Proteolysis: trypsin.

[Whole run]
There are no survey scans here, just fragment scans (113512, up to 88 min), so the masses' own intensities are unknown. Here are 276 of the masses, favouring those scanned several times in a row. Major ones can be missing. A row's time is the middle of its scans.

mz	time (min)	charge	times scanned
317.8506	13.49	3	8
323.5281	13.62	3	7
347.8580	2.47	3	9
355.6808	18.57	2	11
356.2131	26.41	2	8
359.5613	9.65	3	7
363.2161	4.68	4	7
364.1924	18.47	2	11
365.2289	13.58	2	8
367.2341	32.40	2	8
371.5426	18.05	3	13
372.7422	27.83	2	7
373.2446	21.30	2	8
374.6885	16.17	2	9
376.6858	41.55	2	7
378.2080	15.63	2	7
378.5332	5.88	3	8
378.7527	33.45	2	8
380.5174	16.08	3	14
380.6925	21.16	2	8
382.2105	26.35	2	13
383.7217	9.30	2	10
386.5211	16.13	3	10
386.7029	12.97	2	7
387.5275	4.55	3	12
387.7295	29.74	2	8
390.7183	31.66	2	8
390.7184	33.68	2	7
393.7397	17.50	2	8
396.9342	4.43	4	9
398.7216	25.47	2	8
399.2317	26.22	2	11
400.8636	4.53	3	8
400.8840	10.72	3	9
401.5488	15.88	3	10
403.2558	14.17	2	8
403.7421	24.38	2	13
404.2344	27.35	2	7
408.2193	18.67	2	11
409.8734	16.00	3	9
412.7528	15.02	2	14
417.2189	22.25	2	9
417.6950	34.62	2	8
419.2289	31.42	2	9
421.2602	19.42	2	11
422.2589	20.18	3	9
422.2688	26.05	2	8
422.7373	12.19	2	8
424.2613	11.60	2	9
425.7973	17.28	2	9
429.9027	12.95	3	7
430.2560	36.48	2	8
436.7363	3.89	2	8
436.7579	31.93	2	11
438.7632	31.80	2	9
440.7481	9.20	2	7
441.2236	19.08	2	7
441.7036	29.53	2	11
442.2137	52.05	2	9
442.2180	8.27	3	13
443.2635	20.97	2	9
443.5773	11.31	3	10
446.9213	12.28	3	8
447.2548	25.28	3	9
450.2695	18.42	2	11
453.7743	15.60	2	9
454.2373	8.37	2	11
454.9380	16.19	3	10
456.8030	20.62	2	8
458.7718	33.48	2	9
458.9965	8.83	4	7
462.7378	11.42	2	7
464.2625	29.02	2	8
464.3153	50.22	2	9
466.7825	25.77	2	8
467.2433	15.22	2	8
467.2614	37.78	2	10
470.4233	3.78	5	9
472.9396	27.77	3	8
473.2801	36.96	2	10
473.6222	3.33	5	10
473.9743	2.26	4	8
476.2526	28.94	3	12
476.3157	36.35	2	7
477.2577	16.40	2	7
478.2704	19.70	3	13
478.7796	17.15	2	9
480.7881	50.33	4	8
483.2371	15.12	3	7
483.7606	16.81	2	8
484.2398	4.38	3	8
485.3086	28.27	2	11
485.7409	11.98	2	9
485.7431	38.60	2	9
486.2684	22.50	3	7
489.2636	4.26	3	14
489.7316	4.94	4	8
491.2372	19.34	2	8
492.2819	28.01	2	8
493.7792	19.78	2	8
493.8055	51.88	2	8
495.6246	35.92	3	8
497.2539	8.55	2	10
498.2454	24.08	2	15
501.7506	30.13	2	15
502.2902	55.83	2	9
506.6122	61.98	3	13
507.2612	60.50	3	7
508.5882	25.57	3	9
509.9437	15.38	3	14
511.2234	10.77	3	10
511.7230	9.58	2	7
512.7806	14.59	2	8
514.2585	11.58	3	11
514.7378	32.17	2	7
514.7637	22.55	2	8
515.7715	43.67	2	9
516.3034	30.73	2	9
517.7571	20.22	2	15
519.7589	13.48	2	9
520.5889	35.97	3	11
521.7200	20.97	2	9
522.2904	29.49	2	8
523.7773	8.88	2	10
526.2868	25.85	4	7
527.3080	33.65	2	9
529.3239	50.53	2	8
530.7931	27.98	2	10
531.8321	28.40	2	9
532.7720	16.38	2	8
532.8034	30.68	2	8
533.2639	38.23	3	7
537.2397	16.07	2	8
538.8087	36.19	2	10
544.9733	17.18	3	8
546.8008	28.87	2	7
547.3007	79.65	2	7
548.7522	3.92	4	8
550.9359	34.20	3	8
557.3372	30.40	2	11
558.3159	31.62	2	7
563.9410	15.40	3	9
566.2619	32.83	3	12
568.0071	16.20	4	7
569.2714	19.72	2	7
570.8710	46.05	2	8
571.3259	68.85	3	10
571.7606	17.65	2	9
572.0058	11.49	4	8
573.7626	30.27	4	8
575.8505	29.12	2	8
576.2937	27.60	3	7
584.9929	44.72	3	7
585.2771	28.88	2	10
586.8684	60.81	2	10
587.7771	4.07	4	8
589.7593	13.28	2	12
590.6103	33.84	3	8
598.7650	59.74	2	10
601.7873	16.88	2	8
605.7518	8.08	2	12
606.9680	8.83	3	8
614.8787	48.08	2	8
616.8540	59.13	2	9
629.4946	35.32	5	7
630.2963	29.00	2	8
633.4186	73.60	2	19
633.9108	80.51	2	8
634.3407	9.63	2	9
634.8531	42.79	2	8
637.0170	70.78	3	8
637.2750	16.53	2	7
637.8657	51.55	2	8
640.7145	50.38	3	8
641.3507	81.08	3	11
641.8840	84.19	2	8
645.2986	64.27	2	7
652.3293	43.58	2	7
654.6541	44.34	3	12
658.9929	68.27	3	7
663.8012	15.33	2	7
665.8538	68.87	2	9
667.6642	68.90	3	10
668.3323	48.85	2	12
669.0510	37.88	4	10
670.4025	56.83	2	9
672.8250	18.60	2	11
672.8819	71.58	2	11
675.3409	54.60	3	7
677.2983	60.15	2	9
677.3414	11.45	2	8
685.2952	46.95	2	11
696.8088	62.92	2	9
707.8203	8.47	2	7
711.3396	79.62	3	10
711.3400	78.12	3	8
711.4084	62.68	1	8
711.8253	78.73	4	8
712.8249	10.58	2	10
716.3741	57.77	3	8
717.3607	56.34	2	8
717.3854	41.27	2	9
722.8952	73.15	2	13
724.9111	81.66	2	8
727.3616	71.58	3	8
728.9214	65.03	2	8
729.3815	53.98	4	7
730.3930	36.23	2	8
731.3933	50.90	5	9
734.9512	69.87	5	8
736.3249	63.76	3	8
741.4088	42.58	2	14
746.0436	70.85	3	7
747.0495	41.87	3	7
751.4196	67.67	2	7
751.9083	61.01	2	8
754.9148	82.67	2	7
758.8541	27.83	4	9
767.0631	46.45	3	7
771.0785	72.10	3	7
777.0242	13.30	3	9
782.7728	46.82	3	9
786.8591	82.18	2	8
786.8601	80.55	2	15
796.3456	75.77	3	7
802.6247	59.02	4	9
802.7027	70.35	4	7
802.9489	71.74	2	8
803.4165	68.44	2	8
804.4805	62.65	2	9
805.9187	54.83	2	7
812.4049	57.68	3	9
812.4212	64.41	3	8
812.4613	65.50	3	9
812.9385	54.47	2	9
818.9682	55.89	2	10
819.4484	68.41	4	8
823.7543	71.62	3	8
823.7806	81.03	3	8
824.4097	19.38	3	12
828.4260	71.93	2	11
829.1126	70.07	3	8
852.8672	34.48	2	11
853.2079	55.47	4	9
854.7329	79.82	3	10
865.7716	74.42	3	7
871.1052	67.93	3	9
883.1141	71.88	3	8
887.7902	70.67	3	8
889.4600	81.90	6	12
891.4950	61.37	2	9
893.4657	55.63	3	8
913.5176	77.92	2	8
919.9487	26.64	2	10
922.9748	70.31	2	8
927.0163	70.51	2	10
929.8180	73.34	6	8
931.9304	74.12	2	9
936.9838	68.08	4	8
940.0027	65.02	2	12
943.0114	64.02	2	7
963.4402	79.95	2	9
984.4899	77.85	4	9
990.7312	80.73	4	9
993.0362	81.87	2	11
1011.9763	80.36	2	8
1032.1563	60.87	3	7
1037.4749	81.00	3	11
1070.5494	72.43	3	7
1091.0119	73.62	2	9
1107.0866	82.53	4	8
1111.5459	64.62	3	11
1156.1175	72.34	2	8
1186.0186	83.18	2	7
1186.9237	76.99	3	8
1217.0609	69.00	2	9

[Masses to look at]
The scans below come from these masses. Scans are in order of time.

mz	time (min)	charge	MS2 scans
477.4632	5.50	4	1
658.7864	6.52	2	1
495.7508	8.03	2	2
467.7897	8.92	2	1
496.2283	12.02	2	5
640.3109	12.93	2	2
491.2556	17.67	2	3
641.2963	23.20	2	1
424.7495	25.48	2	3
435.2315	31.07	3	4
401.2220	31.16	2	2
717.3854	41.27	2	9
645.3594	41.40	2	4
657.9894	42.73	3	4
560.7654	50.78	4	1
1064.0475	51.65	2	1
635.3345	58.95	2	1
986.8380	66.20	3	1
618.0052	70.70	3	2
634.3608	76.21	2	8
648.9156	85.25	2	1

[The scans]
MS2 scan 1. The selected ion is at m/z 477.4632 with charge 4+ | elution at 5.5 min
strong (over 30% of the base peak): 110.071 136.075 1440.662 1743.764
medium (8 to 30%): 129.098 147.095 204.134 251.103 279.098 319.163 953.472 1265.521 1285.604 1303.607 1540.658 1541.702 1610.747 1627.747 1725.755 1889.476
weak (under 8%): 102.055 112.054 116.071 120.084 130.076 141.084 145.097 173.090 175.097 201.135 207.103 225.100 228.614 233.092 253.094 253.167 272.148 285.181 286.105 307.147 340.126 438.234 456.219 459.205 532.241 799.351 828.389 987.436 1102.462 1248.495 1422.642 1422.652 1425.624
Possible peptides:
* YDSTHGRFDGEVSHDGK (prob. 0.99)
Marked peaks:
204.13 → y2
319.16 → y3
456.22 → y4
228.61 → y4 2+
828.39 → y8
1303.61 → y12
1440.66 → y13
1541.70 → y14
1743.76 → y16
279.10 → b2
1265.52 → b11
1285.60 → y12-H2O
1422.65 → y13-H2O
1610.75 → y15-H2O
1725.76 → y16-H2O
799.35 → b7-H2O
1248.50 → b11-NH3
251.10 → a2
225.10 → SH internal
253.09 → HD internal
340.13 → SHD internal
102.06 → imm. E
110.07 → imm. H
120.08 → imm. F
136.08 → imm. Y

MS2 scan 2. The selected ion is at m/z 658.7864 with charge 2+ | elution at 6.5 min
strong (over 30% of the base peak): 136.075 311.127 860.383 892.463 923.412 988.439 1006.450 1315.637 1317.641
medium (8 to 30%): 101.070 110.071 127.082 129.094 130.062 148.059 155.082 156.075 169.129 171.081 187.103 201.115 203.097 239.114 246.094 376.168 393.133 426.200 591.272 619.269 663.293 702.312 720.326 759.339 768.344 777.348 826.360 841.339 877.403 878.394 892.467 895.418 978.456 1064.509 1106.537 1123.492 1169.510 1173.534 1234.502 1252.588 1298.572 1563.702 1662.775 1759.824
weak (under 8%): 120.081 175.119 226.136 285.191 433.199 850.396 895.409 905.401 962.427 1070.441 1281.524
Possible peptides:
* KDM(+15.99)PYTEEER via the M+3 peak (prob. 0.75)
Marked peaks:
175.12 → y1
433.20 → y3
663.29 → y5
826.36 → y6
923.41 → y7
1070.44 → y8
905.40 → y7-H2O
1006.45 → y8-CH4SO
136.08 → imm. Y

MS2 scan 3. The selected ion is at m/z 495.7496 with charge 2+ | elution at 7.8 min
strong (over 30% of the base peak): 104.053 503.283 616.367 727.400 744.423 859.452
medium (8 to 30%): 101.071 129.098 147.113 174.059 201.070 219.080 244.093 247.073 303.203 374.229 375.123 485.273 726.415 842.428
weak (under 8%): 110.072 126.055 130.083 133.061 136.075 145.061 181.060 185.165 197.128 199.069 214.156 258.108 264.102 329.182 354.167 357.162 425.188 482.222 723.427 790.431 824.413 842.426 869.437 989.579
Possible peptides:
* MDQIEAGVK (prob. 0.99)
Marked peaks:
147.11 → y1
303.20 → y3
503.28 → y5
616.37 → y6
744.42 → y7
859.45 → y8
247.07 → b2
485.27 → y5-H2O
726.42 → y7-H2O
727.40 → y7-NH3
842.43 → y8-NH3
219.08 → a2
244.09 → DQ internal
258.11 → EAG internal
101.07 → imm. Q
104.05 → imm. M

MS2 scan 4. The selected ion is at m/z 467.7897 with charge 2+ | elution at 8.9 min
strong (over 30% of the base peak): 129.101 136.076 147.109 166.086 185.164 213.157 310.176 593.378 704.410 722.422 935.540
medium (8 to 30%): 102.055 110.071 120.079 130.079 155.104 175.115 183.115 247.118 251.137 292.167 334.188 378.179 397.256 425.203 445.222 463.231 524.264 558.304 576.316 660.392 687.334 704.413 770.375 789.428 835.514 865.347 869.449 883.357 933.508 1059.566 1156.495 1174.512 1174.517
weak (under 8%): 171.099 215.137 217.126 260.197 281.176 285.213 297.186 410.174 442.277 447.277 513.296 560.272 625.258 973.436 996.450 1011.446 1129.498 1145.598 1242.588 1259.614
Possible peptides:
* VIEPVHIK (prob. 0.99)
Marked peaks:
260.20 → y2
397.26 → y3
593.38 → y5
722.42 → y6
129.10 → y1-H2O
704.41 → y6-H2O
185.16 → a2
334.19 → PVH internal
463.23 → EPVH internal
102.06 → imm. E
110.07 → imm. H

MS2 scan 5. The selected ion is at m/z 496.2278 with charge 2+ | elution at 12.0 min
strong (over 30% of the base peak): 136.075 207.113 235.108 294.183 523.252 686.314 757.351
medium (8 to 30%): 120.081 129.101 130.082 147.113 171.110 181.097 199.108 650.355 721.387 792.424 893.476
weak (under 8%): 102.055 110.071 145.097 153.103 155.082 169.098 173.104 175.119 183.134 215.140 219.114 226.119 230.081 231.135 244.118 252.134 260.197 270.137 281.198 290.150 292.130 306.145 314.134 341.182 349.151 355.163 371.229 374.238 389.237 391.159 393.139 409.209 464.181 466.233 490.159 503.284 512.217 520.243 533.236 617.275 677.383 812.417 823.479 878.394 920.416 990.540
Possible peptides:
* AYAYGGDFK (prob. 0.99)
Marked peaks:
147.11 → y1
294.18 → y2
409.21 → y3
466.23 → y4
523.25 → y5
686.31 → y6
757.35 → y7
920.42 → y8
235.11 → b2
306.15 → b3
129.10 → y1-H2O
207.11 → a2
292.13 → AYG internal
349.15 → AYGG internal
393.14 → YGGD internal
120.08 → imm. F
136.08 → imm. Y

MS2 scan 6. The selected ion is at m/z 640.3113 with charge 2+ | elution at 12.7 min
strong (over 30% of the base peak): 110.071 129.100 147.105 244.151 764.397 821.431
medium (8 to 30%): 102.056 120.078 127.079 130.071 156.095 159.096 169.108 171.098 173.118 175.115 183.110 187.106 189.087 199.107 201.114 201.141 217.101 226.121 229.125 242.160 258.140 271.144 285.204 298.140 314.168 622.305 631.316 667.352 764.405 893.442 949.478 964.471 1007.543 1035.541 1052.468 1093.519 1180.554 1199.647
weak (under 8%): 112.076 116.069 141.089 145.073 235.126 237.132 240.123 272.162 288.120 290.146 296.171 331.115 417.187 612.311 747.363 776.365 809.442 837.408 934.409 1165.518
Possible peptides:
* VSEAEPSYLER (prob. 0.99)
Marked peaks:
667.35 → y5
764.40 → y6
893.44 → y7
964.47 → y8
1093.52 → y9
1180.55 → y10
187.11 → b2
747.36 → y6-NH3
298.14 → b3-H2O
631.32 → precursor-H2O 2+
288.12 → SEA internal
102.06 → imm. E

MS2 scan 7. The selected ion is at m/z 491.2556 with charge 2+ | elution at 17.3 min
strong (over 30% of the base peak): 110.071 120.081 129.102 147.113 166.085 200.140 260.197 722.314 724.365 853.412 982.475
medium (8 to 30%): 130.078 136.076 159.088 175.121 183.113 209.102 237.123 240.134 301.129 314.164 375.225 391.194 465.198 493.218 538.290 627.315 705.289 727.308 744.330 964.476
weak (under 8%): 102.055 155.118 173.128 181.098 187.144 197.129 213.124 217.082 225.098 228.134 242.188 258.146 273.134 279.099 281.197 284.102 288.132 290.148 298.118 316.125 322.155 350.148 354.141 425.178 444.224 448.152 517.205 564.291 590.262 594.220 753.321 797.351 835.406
Possible peptides:
* KEWYDIK (prob. 0.99)
Marked peaks:
147.11 → y1
260.20 → y2
375.23 → y3
538.29 → y4
724.37 → y5
853.41 → y6
258.15 → b2
444.22 → b3
722.31 → b5
835.41 → b6
129.10 → y1-H2O
242.19 → y2-H2O
240.13 → b2-H2O
590.26 → b4-NH3
705.29 → b5-NH3
594.22 → EWYD internal
102.06 → imm. E
136.08 → imm. Y

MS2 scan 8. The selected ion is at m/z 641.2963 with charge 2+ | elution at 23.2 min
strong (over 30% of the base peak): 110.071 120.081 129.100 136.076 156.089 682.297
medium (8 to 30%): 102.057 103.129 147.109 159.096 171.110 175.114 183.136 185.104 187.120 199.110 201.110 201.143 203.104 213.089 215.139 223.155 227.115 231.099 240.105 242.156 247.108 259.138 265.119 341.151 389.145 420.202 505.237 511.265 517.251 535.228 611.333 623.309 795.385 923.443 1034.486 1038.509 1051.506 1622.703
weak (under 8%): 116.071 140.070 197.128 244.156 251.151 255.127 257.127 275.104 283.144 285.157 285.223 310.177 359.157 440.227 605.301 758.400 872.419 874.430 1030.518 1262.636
Possible peptides:
* TEQQIFDMNR (prob. 0.99)
Marked peaks:
420.20 → y3
535.23 → y4
682.30 → y5
795.39 → y6
923.44 → y7
1051.51 → y8
231.10 → b2
359.16 → b3
1034.49 → y8-NH3
517.25 → y8-H2O 2+
213.09 → b2-H2O
341.15 → b3-H2O
203.10 → a2
120.08 → imm. F

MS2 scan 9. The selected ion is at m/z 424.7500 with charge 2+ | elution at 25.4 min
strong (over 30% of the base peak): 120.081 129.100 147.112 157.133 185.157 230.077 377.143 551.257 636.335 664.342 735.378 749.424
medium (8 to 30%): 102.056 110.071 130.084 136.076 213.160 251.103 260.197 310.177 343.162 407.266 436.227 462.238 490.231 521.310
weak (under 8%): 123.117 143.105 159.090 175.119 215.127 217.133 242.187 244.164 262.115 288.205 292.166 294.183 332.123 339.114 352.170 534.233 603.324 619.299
Possible peptides:
* VIDNFLK (prob. 0.90)
Marked peaks:
147.11 → y1
260.20 → y2
407.27 → y3
521.31 → y4
636.34 → y5
749.42 → y6
213.16 → b2
242.19 → y2-H2O
310.18 → b3-H2O
343.16 → IDN internal
377.14 → DNF internal
490.23 → IDNF internal
120.08 → imm. F

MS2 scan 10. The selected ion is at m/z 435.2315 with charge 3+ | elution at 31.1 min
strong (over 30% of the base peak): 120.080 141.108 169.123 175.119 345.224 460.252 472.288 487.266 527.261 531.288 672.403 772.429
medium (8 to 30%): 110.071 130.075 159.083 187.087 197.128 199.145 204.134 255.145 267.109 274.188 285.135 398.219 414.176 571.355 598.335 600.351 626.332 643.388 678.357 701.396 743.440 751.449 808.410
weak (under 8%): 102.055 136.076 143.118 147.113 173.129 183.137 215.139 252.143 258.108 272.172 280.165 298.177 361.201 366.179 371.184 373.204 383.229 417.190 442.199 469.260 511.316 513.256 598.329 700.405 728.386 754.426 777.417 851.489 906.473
Possible peptides:
* LFHEVFADAVR (prob. 0.99)
Marked peaks:
175.12 → y1
274.19 → y2
345.22 → y3
460.25 → y4
531.29 → y5
678.36 → y6
906.47 → y8
398.22 → b3
527.26 → b4
626.33 → b5
598.34 → a5
258.11 → ADA internal
366.18 → HEV internal
414.18 → FHE internal
102.06 → imm. E
110.07 → imm. H
120.08 → imm. F

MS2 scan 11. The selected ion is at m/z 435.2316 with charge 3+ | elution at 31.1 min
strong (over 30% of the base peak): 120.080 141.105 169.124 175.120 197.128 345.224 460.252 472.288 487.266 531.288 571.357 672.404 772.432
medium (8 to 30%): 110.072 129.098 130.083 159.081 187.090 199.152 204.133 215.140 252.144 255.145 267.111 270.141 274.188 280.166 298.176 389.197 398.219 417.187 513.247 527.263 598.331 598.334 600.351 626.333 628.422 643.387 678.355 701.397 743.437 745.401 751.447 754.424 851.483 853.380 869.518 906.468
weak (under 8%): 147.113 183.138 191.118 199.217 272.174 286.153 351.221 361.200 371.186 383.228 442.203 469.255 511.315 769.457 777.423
The same precursor as scan 10 and at about the same time. The peaks in common include scan 10's b5, y1, y2, y3, y4, y5, y6 and y8.
Possible peptides:
* LFHEVFADAVR (prob. 0.99)
Marked peaks:
175.12 → y1
274.19 → y2
345.22 → y3
460.25 → y4
531.29 → y5
678.36 → y6
777.42 → y7
906.47 → y8
398.22 → b3
527.26 → b4
626.33 → b5
598.33 → a5
513.25 → FHEV internal
110.07 → imm. H
120.08 → imm. F

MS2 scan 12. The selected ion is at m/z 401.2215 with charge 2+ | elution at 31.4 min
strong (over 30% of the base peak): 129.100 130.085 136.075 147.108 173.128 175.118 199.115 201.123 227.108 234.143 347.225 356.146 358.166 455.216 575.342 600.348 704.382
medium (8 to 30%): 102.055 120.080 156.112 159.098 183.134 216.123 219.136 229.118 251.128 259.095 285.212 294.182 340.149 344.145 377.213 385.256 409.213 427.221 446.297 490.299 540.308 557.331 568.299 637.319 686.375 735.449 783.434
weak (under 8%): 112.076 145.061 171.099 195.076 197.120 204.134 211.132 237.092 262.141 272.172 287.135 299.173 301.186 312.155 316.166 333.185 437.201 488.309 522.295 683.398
Possible peptides:
* PEEVLSK (prob. 0.99)
Marked peaks:
234.14 → y2
347.23 → y3
446.30 → y4
575.34 → y5
704.38 → y6
356.15 → b3
455.22 → b4
568.30 → b5
130.09 → y1-NH3
557.33 → y5-H2O
686.38 → y6-H2O
437.20 → b4-H2O
637.32 → b6-H2O
427.22 → a4
102.06 → imm. E

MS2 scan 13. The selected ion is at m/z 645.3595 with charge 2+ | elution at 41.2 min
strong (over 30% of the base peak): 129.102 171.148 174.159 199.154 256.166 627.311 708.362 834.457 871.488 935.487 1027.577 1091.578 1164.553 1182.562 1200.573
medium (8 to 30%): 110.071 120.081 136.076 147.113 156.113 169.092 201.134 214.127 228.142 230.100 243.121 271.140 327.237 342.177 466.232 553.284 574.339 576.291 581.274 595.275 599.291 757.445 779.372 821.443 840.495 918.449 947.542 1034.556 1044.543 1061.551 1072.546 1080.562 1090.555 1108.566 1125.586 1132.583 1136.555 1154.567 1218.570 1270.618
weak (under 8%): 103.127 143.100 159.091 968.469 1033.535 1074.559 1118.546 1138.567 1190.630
Possible peptides:
* VVGVNLIEM(+15.99)ATK (prob. 0.99)
Marked peaks:
147.11 → y1
466.23 → y4
595.28 → y5
708.36 → y6
821.44 → y7
935.49 → y8
1034.56 → y9
1091.58 → y10
256.17 → b3
129.10 → y1-H2O
757.45 → y7-CH4SO
871.49 → y8-CH4SO
1027.58 → y10-CH4SO
1074.56 → y10-NH3
171.15 → a2
271.14 → GVN internal

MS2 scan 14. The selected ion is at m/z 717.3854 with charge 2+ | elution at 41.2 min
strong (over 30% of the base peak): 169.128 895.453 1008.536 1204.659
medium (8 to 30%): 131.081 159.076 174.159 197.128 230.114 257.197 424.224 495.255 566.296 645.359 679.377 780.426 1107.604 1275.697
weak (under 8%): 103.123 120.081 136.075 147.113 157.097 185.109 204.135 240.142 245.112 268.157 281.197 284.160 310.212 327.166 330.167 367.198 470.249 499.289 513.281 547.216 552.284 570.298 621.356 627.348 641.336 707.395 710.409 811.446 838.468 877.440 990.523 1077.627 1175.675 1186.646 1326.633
Possible peptides:
* SAAPVIDTLAAGYGK (prob. 0.99)
Marked peaks:
147.11 → y1
204.14 → y2
367.20 → y3
424.22 → y4
495.26 → y5
566.30 → y6
679.38 → y7
780.43 → y8
895.45 → y9
1008.54 → y10
1107.60 → y11
1204.66 → y12
1275.70 → y13
159.08 → b2
230.11 → b3
327.17 → b4
877.44 → y9-H2O
990.52 → y10-H2O
1186.65 → y12-H2O
131.08 → a2
197.13 → PV internal
310.21 → PVI internal
330.17 → IDT internal
136.08 → imm. Y

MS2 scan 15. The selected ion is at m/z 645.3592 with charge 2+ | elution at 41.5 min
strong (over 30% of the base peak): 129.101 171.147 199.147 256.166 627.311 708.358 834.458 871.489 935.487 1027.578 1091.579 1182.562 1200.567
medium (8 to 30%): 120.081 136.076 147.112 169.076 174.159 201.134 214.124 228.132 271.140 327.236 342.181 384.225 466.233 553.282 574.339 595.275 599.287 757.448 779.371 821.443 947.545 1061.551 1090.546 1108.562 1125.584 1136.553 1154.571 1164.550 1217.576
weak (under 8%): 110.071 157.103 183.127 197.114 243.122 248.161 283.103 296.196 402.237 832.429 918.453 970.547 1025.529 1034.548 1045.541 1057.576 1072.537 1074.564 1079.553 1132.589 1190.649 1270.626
The same precursor as scan 13 and at about the same time. Shared peaks include that scan's y1, y4, y5, y6, y7, y8, y9 and y10.
Possible peptides:
* VVGVNLIEM(+15.99)ATK (prob. 0.99)
Marked peaks:
147.11 → y1
248.16 → y2
466.23 → y4
595.28 → y5
708.36 → y6
821.44 → y7
935.49 → y8
1034.55 → y9
1091.58 → y10
1190.65 → y11
199.15 → b2
256.17 → b3
129.10 → y1-H2O
402.24 → y4-CH4SO
757.45 → y7-CH4SO
871.49 → y8-CH4SO
918.45 → y8-NH3
1027.58 → y10-CH4SO
1025.53 → b10-NH3
171.15 → a2
228.13 → NL internal
271.14 → GVN internal
384.23 → GVNL internal

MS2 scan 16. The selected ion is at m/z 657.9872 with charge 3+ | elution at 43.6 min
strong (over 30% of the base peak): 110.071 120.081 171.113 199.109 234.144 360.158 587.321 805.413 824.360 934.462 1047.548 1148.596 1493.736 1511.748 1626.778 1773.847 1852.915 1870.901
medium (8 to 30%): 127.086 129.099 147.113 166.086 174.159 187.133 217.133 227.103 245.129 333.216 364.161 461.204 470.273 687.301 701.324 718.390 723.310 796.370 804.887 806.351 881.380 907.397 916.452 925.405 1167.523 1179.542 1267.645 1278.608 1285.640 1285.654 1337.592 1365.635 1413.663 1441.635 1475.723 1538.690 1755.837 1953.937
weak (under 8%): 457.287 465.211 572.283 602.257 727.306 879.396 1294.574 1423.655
Possible peptides:
* TPFDPEHTIESTFHVSK (prob. 0.99)
Marked peaks:
147.11 → y1
234.14 → y2
333.22 → y3
470.27 → y4
718.39 → y6
805.41 → y7
934.46 → y8
1047.55 → y9
1148.60 → y10
1285.65 → y11
1511.75 → y13
1626.78 → y14
1773.85 → y15
1870.90 → y16
199.11 → b2
461.20 → b4
687.30 → b6
824.36 → b7
925.41 → b8
1167.52 → b10
916.45 → y8-H2O
1267.65 → y11-H2O
1493.74 → y13-H2O
804.89 → y14-H2O 2+
1755.84 → y15-H2O
806.35 → b7-H2O
907.40 → b8-H2O
1337.59 → b12-H2O
171.11 → a2
217.13 → PF-CO internal
227.10 → PE internal
245.13 → PF internal
360.16 → PFD internal
364.16 → PEH internal
465.21 → PEHT internal
723.31 → PFDPEH internal
110.07 → imm. H
120.08 → imm. F

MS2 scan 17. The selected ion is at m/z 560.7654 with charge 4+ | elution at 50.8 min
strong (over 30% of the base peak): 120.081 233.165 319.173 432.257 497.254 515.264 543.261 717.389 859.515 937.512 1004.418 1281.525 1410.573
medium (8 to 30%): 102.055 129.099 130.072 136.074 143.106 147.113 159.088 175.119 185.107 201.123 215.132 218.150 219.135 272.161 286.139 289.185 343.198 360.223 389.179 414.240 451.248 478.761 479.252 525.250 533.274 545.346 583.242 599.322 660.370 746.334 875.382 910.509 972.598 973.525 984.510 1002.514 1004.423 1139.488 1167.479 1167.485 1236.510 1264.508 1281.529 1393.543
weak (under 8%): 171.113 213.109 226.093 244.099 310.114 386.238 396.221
Possible peptides:
* GHDIHWEEYNEIGDILSGR (prob. 0.99)
Marked peaks:
175.12 → y1
319.17 → y3
432.26 → y4
545.35 → y5
660.37 → y6
717.39 → y7
310.11 → b3
746.33 → b6
875.38 → b7
1004.42 → b8
1167.49 → b9
1281.53 → b10
1410.57 → b11
1264.51 → b10-NH3
1393.54 → b11-NH3
1139.49 → a9
286.14 → IGD internal
102.06 → imm. E
136.07 → imm. Y

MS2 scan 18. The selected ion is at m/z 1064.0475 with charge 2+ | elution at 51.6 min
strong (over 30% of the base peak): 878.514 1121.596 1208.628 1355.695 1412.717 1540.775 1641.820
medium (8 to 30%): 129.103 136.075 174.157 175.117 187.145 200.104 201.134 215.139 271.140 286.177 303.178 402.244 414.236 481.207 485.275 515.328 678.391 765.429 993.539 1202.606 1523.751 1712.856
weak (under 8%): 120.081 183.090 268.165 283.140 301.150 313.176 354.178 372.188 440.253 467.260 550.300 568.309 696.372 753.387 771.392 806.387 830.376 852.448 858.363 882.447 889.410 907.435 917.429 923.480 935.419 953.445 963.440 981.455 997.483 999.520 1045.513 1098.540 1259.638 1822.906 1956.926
Possible peptides:
* TIAQATQGFSGADLSYIVQR via the M+1 peak (prob. 0.99)
Marked peaks:
175.12 → y1
303.18 → y2
402.24 → y3
515.33 → y4
678.39 → y5
765.43 → y6
878.51 → y7
993.54 → y8
1121.60 → y10
1208.63 → y11
1355.70 → y12
1412.72 → y13
1540.78 → y14
1641.82 → y15
1712.86 → y16
215.14 → b2
286.18 → b3
414.24 → b4
485.28 → b5
771.39 → b8
1523.75 → y14-NH3
1822.91 → y17-H2O
268.17 → b3-H2O
467.26 → b5-H2O
568.31 → b6-H2O
696.37 → b7-H2O
753.39 → b8-H2O
1045.51 → b11-NH3
187.15 → a2
200.10 → AQ internal
271.14 → AQA internal
283.14 → QAT-H2O internal
301.15 → QAT internal
372.19 → AQAT internal
120.08 → imm. F
136.08 → imm. Y

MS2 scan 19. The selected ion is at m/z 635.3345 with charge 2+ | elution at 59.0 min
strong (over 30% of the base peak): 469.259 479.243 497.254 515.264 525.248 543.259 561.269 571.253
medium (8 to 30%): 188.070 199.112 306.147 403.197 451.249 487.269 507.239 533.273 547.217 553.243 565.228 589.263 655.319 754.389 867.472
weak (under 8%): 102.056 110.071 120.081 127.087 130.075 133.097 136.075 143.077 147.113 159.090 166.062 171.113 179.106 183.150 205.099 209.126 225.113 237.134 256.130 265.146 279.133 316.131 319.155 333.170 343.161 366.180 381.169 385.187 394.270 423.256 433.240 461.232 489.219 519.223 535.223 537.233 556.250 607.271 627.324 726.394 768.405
Possible peptides:
* VHEAAFVLPTW (prob. 0.90)
Marked peaks:
205.10 → y1
306.15 → y2
403.20 → y3
237.13 → b2
366.18 → b3
655.32 → b6
754.39 → b7
867.47 → b8
385.19 → y3-H2O
319.16 → b6-H2O 2+
627.32 → a6
726.39 → a7
102.06 → imm. E
110.07 → imm. H
120.08 → imm. F
159.09 → imm. W

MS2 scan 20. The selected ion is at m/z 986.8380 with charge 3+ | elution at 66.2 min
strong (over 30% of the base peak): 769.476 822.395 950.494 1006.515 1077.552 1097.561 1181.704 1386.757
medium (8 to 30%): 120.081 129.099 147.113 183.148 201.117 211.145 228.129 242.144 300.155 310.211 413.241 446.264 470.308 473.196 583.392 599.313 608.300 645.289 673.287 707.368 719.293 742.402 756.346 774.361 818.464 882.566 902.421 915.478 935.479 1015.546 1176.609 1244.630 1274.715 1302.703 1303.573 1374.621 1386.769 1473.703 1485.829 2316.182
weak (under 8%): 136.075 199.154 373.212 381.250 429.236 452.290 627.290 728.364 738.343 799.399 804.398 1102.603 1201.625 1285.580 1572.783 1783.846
Possible peptides:
* TGNAETTVQSGAEGAVVPLVAAIDVGTTSSR (prob. 0.90)
Marked peaks:
608.30 → y6
707.37 → y7
822.40 → y8
935.48 → y9
1006.52 → y10
1077.55 → y11
1386.76 → y14
1485.83 → y15
473.20 → b5
774.36 → b8
902.42 → b9
1303.57 → b14
1374.62 → b15
756.35 → b8-H2O
300.16 → AID internal
310.21 → VPL internal
381.25 → PLVA internal
452.29 → PLVAA internal

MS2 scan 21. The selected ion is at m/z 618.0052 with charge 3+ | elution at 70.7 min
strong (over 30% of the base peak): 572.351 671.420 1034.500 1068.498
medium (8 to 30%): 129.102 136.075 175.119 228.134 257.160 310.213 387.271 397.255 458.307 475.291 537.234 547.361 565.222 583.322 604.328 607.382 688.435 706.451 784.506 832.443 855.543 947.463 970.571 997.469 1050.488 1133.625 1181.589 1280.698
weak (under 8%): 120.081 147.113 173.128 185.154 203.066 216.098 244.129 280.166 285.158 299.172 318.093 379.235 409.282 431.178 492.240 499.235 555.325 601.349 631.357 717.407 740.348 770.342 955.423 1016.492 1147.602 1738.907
Possible peptides:
* INTDKFYDAIVNALVR (prob. 0.99)
Marked peaks:
175.12 → y1
387.27 → y3
458.31 → y4
572.35 → y5
671.42 → y6
784.51 → y7
855.54 → y8
970.57 → y9
1133.63 → y10
1280.70 → y11
1738.91 → y15
228.13 → b2
997.47 → b8
499.24 → b8 2+
1068.50 → b9
1181.59 → b10
257.16 → y2-NH3
555.33 → y5-NH3
1050.49 → b9-H2O
216.10 → NT internal
244.13 → DK internal
285.16 → VNA internal
299.17 → NAL internal
120.08 → imm. F
136.08 → imm. Y
Probable second peptide in the scan: VPSIPLVLSDDLESIQK (3+), giving y1 147.11, y4 475.29, y5 604.33, b6 607.38, b7 706.45, y7 832.44, y8 947.46, y9 1034.50

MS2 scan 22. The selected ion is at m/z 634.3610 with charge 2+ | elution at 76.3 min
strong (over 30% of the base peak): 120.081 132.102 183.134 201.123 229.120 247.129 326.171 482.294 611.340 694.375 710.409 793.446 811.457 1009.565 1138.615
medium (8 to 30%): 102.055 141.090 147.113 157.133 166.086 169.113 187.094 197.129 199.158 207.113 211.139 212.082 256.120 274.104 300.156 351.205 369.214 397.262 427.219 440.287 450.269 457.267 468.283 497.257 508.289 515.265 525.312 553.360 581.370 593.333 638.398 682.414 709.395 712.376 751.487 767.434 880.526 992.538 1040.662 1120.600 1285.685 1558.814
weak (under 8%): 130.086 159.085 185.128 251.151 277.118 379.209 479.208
Possible peptides:
* VPASLLETPIDL (prob. 0.99)
Marked peaks:
132.10 → y1
247.13 → y2
457.27 → y4
197.13 → b2
468.28 → b5
581.37 → b6
710.41 → b7
811.46 → b8
229.12 → y2-H2O
450.27 → b5-H2O
793.45 → b8-H2O
440.29 → a5
682.41 → a7
326.17 → PID internal
369.21 → PASL internal
427.22 → TPID internal
482.29 → PASLL internal
611.34 → PASLLE internal
102.06 → imm. E

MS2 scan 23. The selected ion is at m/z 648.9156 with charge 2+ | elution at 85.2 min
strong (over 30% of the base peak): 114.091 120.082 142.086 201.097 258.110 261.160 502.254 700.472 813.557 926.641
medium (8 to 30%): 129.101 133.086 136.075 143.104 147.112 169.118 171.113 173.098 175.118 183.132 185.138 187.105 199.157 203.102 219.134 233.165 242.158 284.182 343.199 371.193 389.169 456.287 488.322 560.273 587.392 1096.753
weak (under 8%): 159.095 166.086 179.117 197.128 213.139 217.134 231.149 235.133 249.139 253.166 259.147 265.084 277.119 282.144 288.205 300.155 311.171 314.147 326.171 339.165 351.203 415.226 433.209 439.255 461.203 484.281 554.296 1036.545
Possible peptides:
* AEGLLILVSIIR (prob. 0.98)
Marked peaks:
175.12 → y1
288.21 → y2
488.32 → y4
587.39 → y5
700.47 → y6
813.56 → y7
926.64 → y8
1096.75 → y10
258.11 → b3
371.19 → b4
484.28 → b5
343.20 → a4
456.29 → a5
282.14 → EGL-H2O internal
300.16 → EGL internal

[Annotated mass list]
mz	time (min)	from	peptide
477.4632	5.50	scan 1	YDSTHGRFDGEVSHDGK
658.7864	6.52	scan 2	KDM(+15.99)PYTEEER via the M+3 peak (uncertain)
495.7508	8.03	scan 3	MDQIEAGVK
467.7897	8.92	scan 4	VIEPVHIK
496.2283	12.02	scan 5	AYAYGGDFK
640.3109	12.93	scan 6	VSEAEPSYLER
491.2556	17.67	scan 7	KEWYDIK
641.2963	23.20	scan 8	TEQQIFDMNR
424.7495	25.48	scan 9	VIDNFLK
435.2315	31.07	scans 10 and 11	LFHEVFADAVR
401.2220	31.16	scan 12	PEEVLSK
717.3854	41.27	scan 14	SAAPVIDTLAAGYGK
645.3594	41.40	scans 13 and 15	VVGVNLIEM(+15.99)ATK
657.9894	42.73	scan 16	TPFDPEHTIESTFHVSK
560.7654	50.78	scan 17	GHDIHWEEYNEIGDILSGR
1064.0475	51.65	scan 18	TIAQATQGFSGADLSYIVQR via the M+1 peak
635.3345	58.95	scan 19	VHEAAFVLPTW
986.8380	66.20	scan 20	TGNAETTVQSGAEGAVVPLVAAIDVGTTSSR
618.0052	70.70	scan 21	INTDKFYDAIVNALVR
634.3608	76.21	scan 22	VPASLLETPIDL
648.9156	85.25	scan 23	AEGLLILVSIIR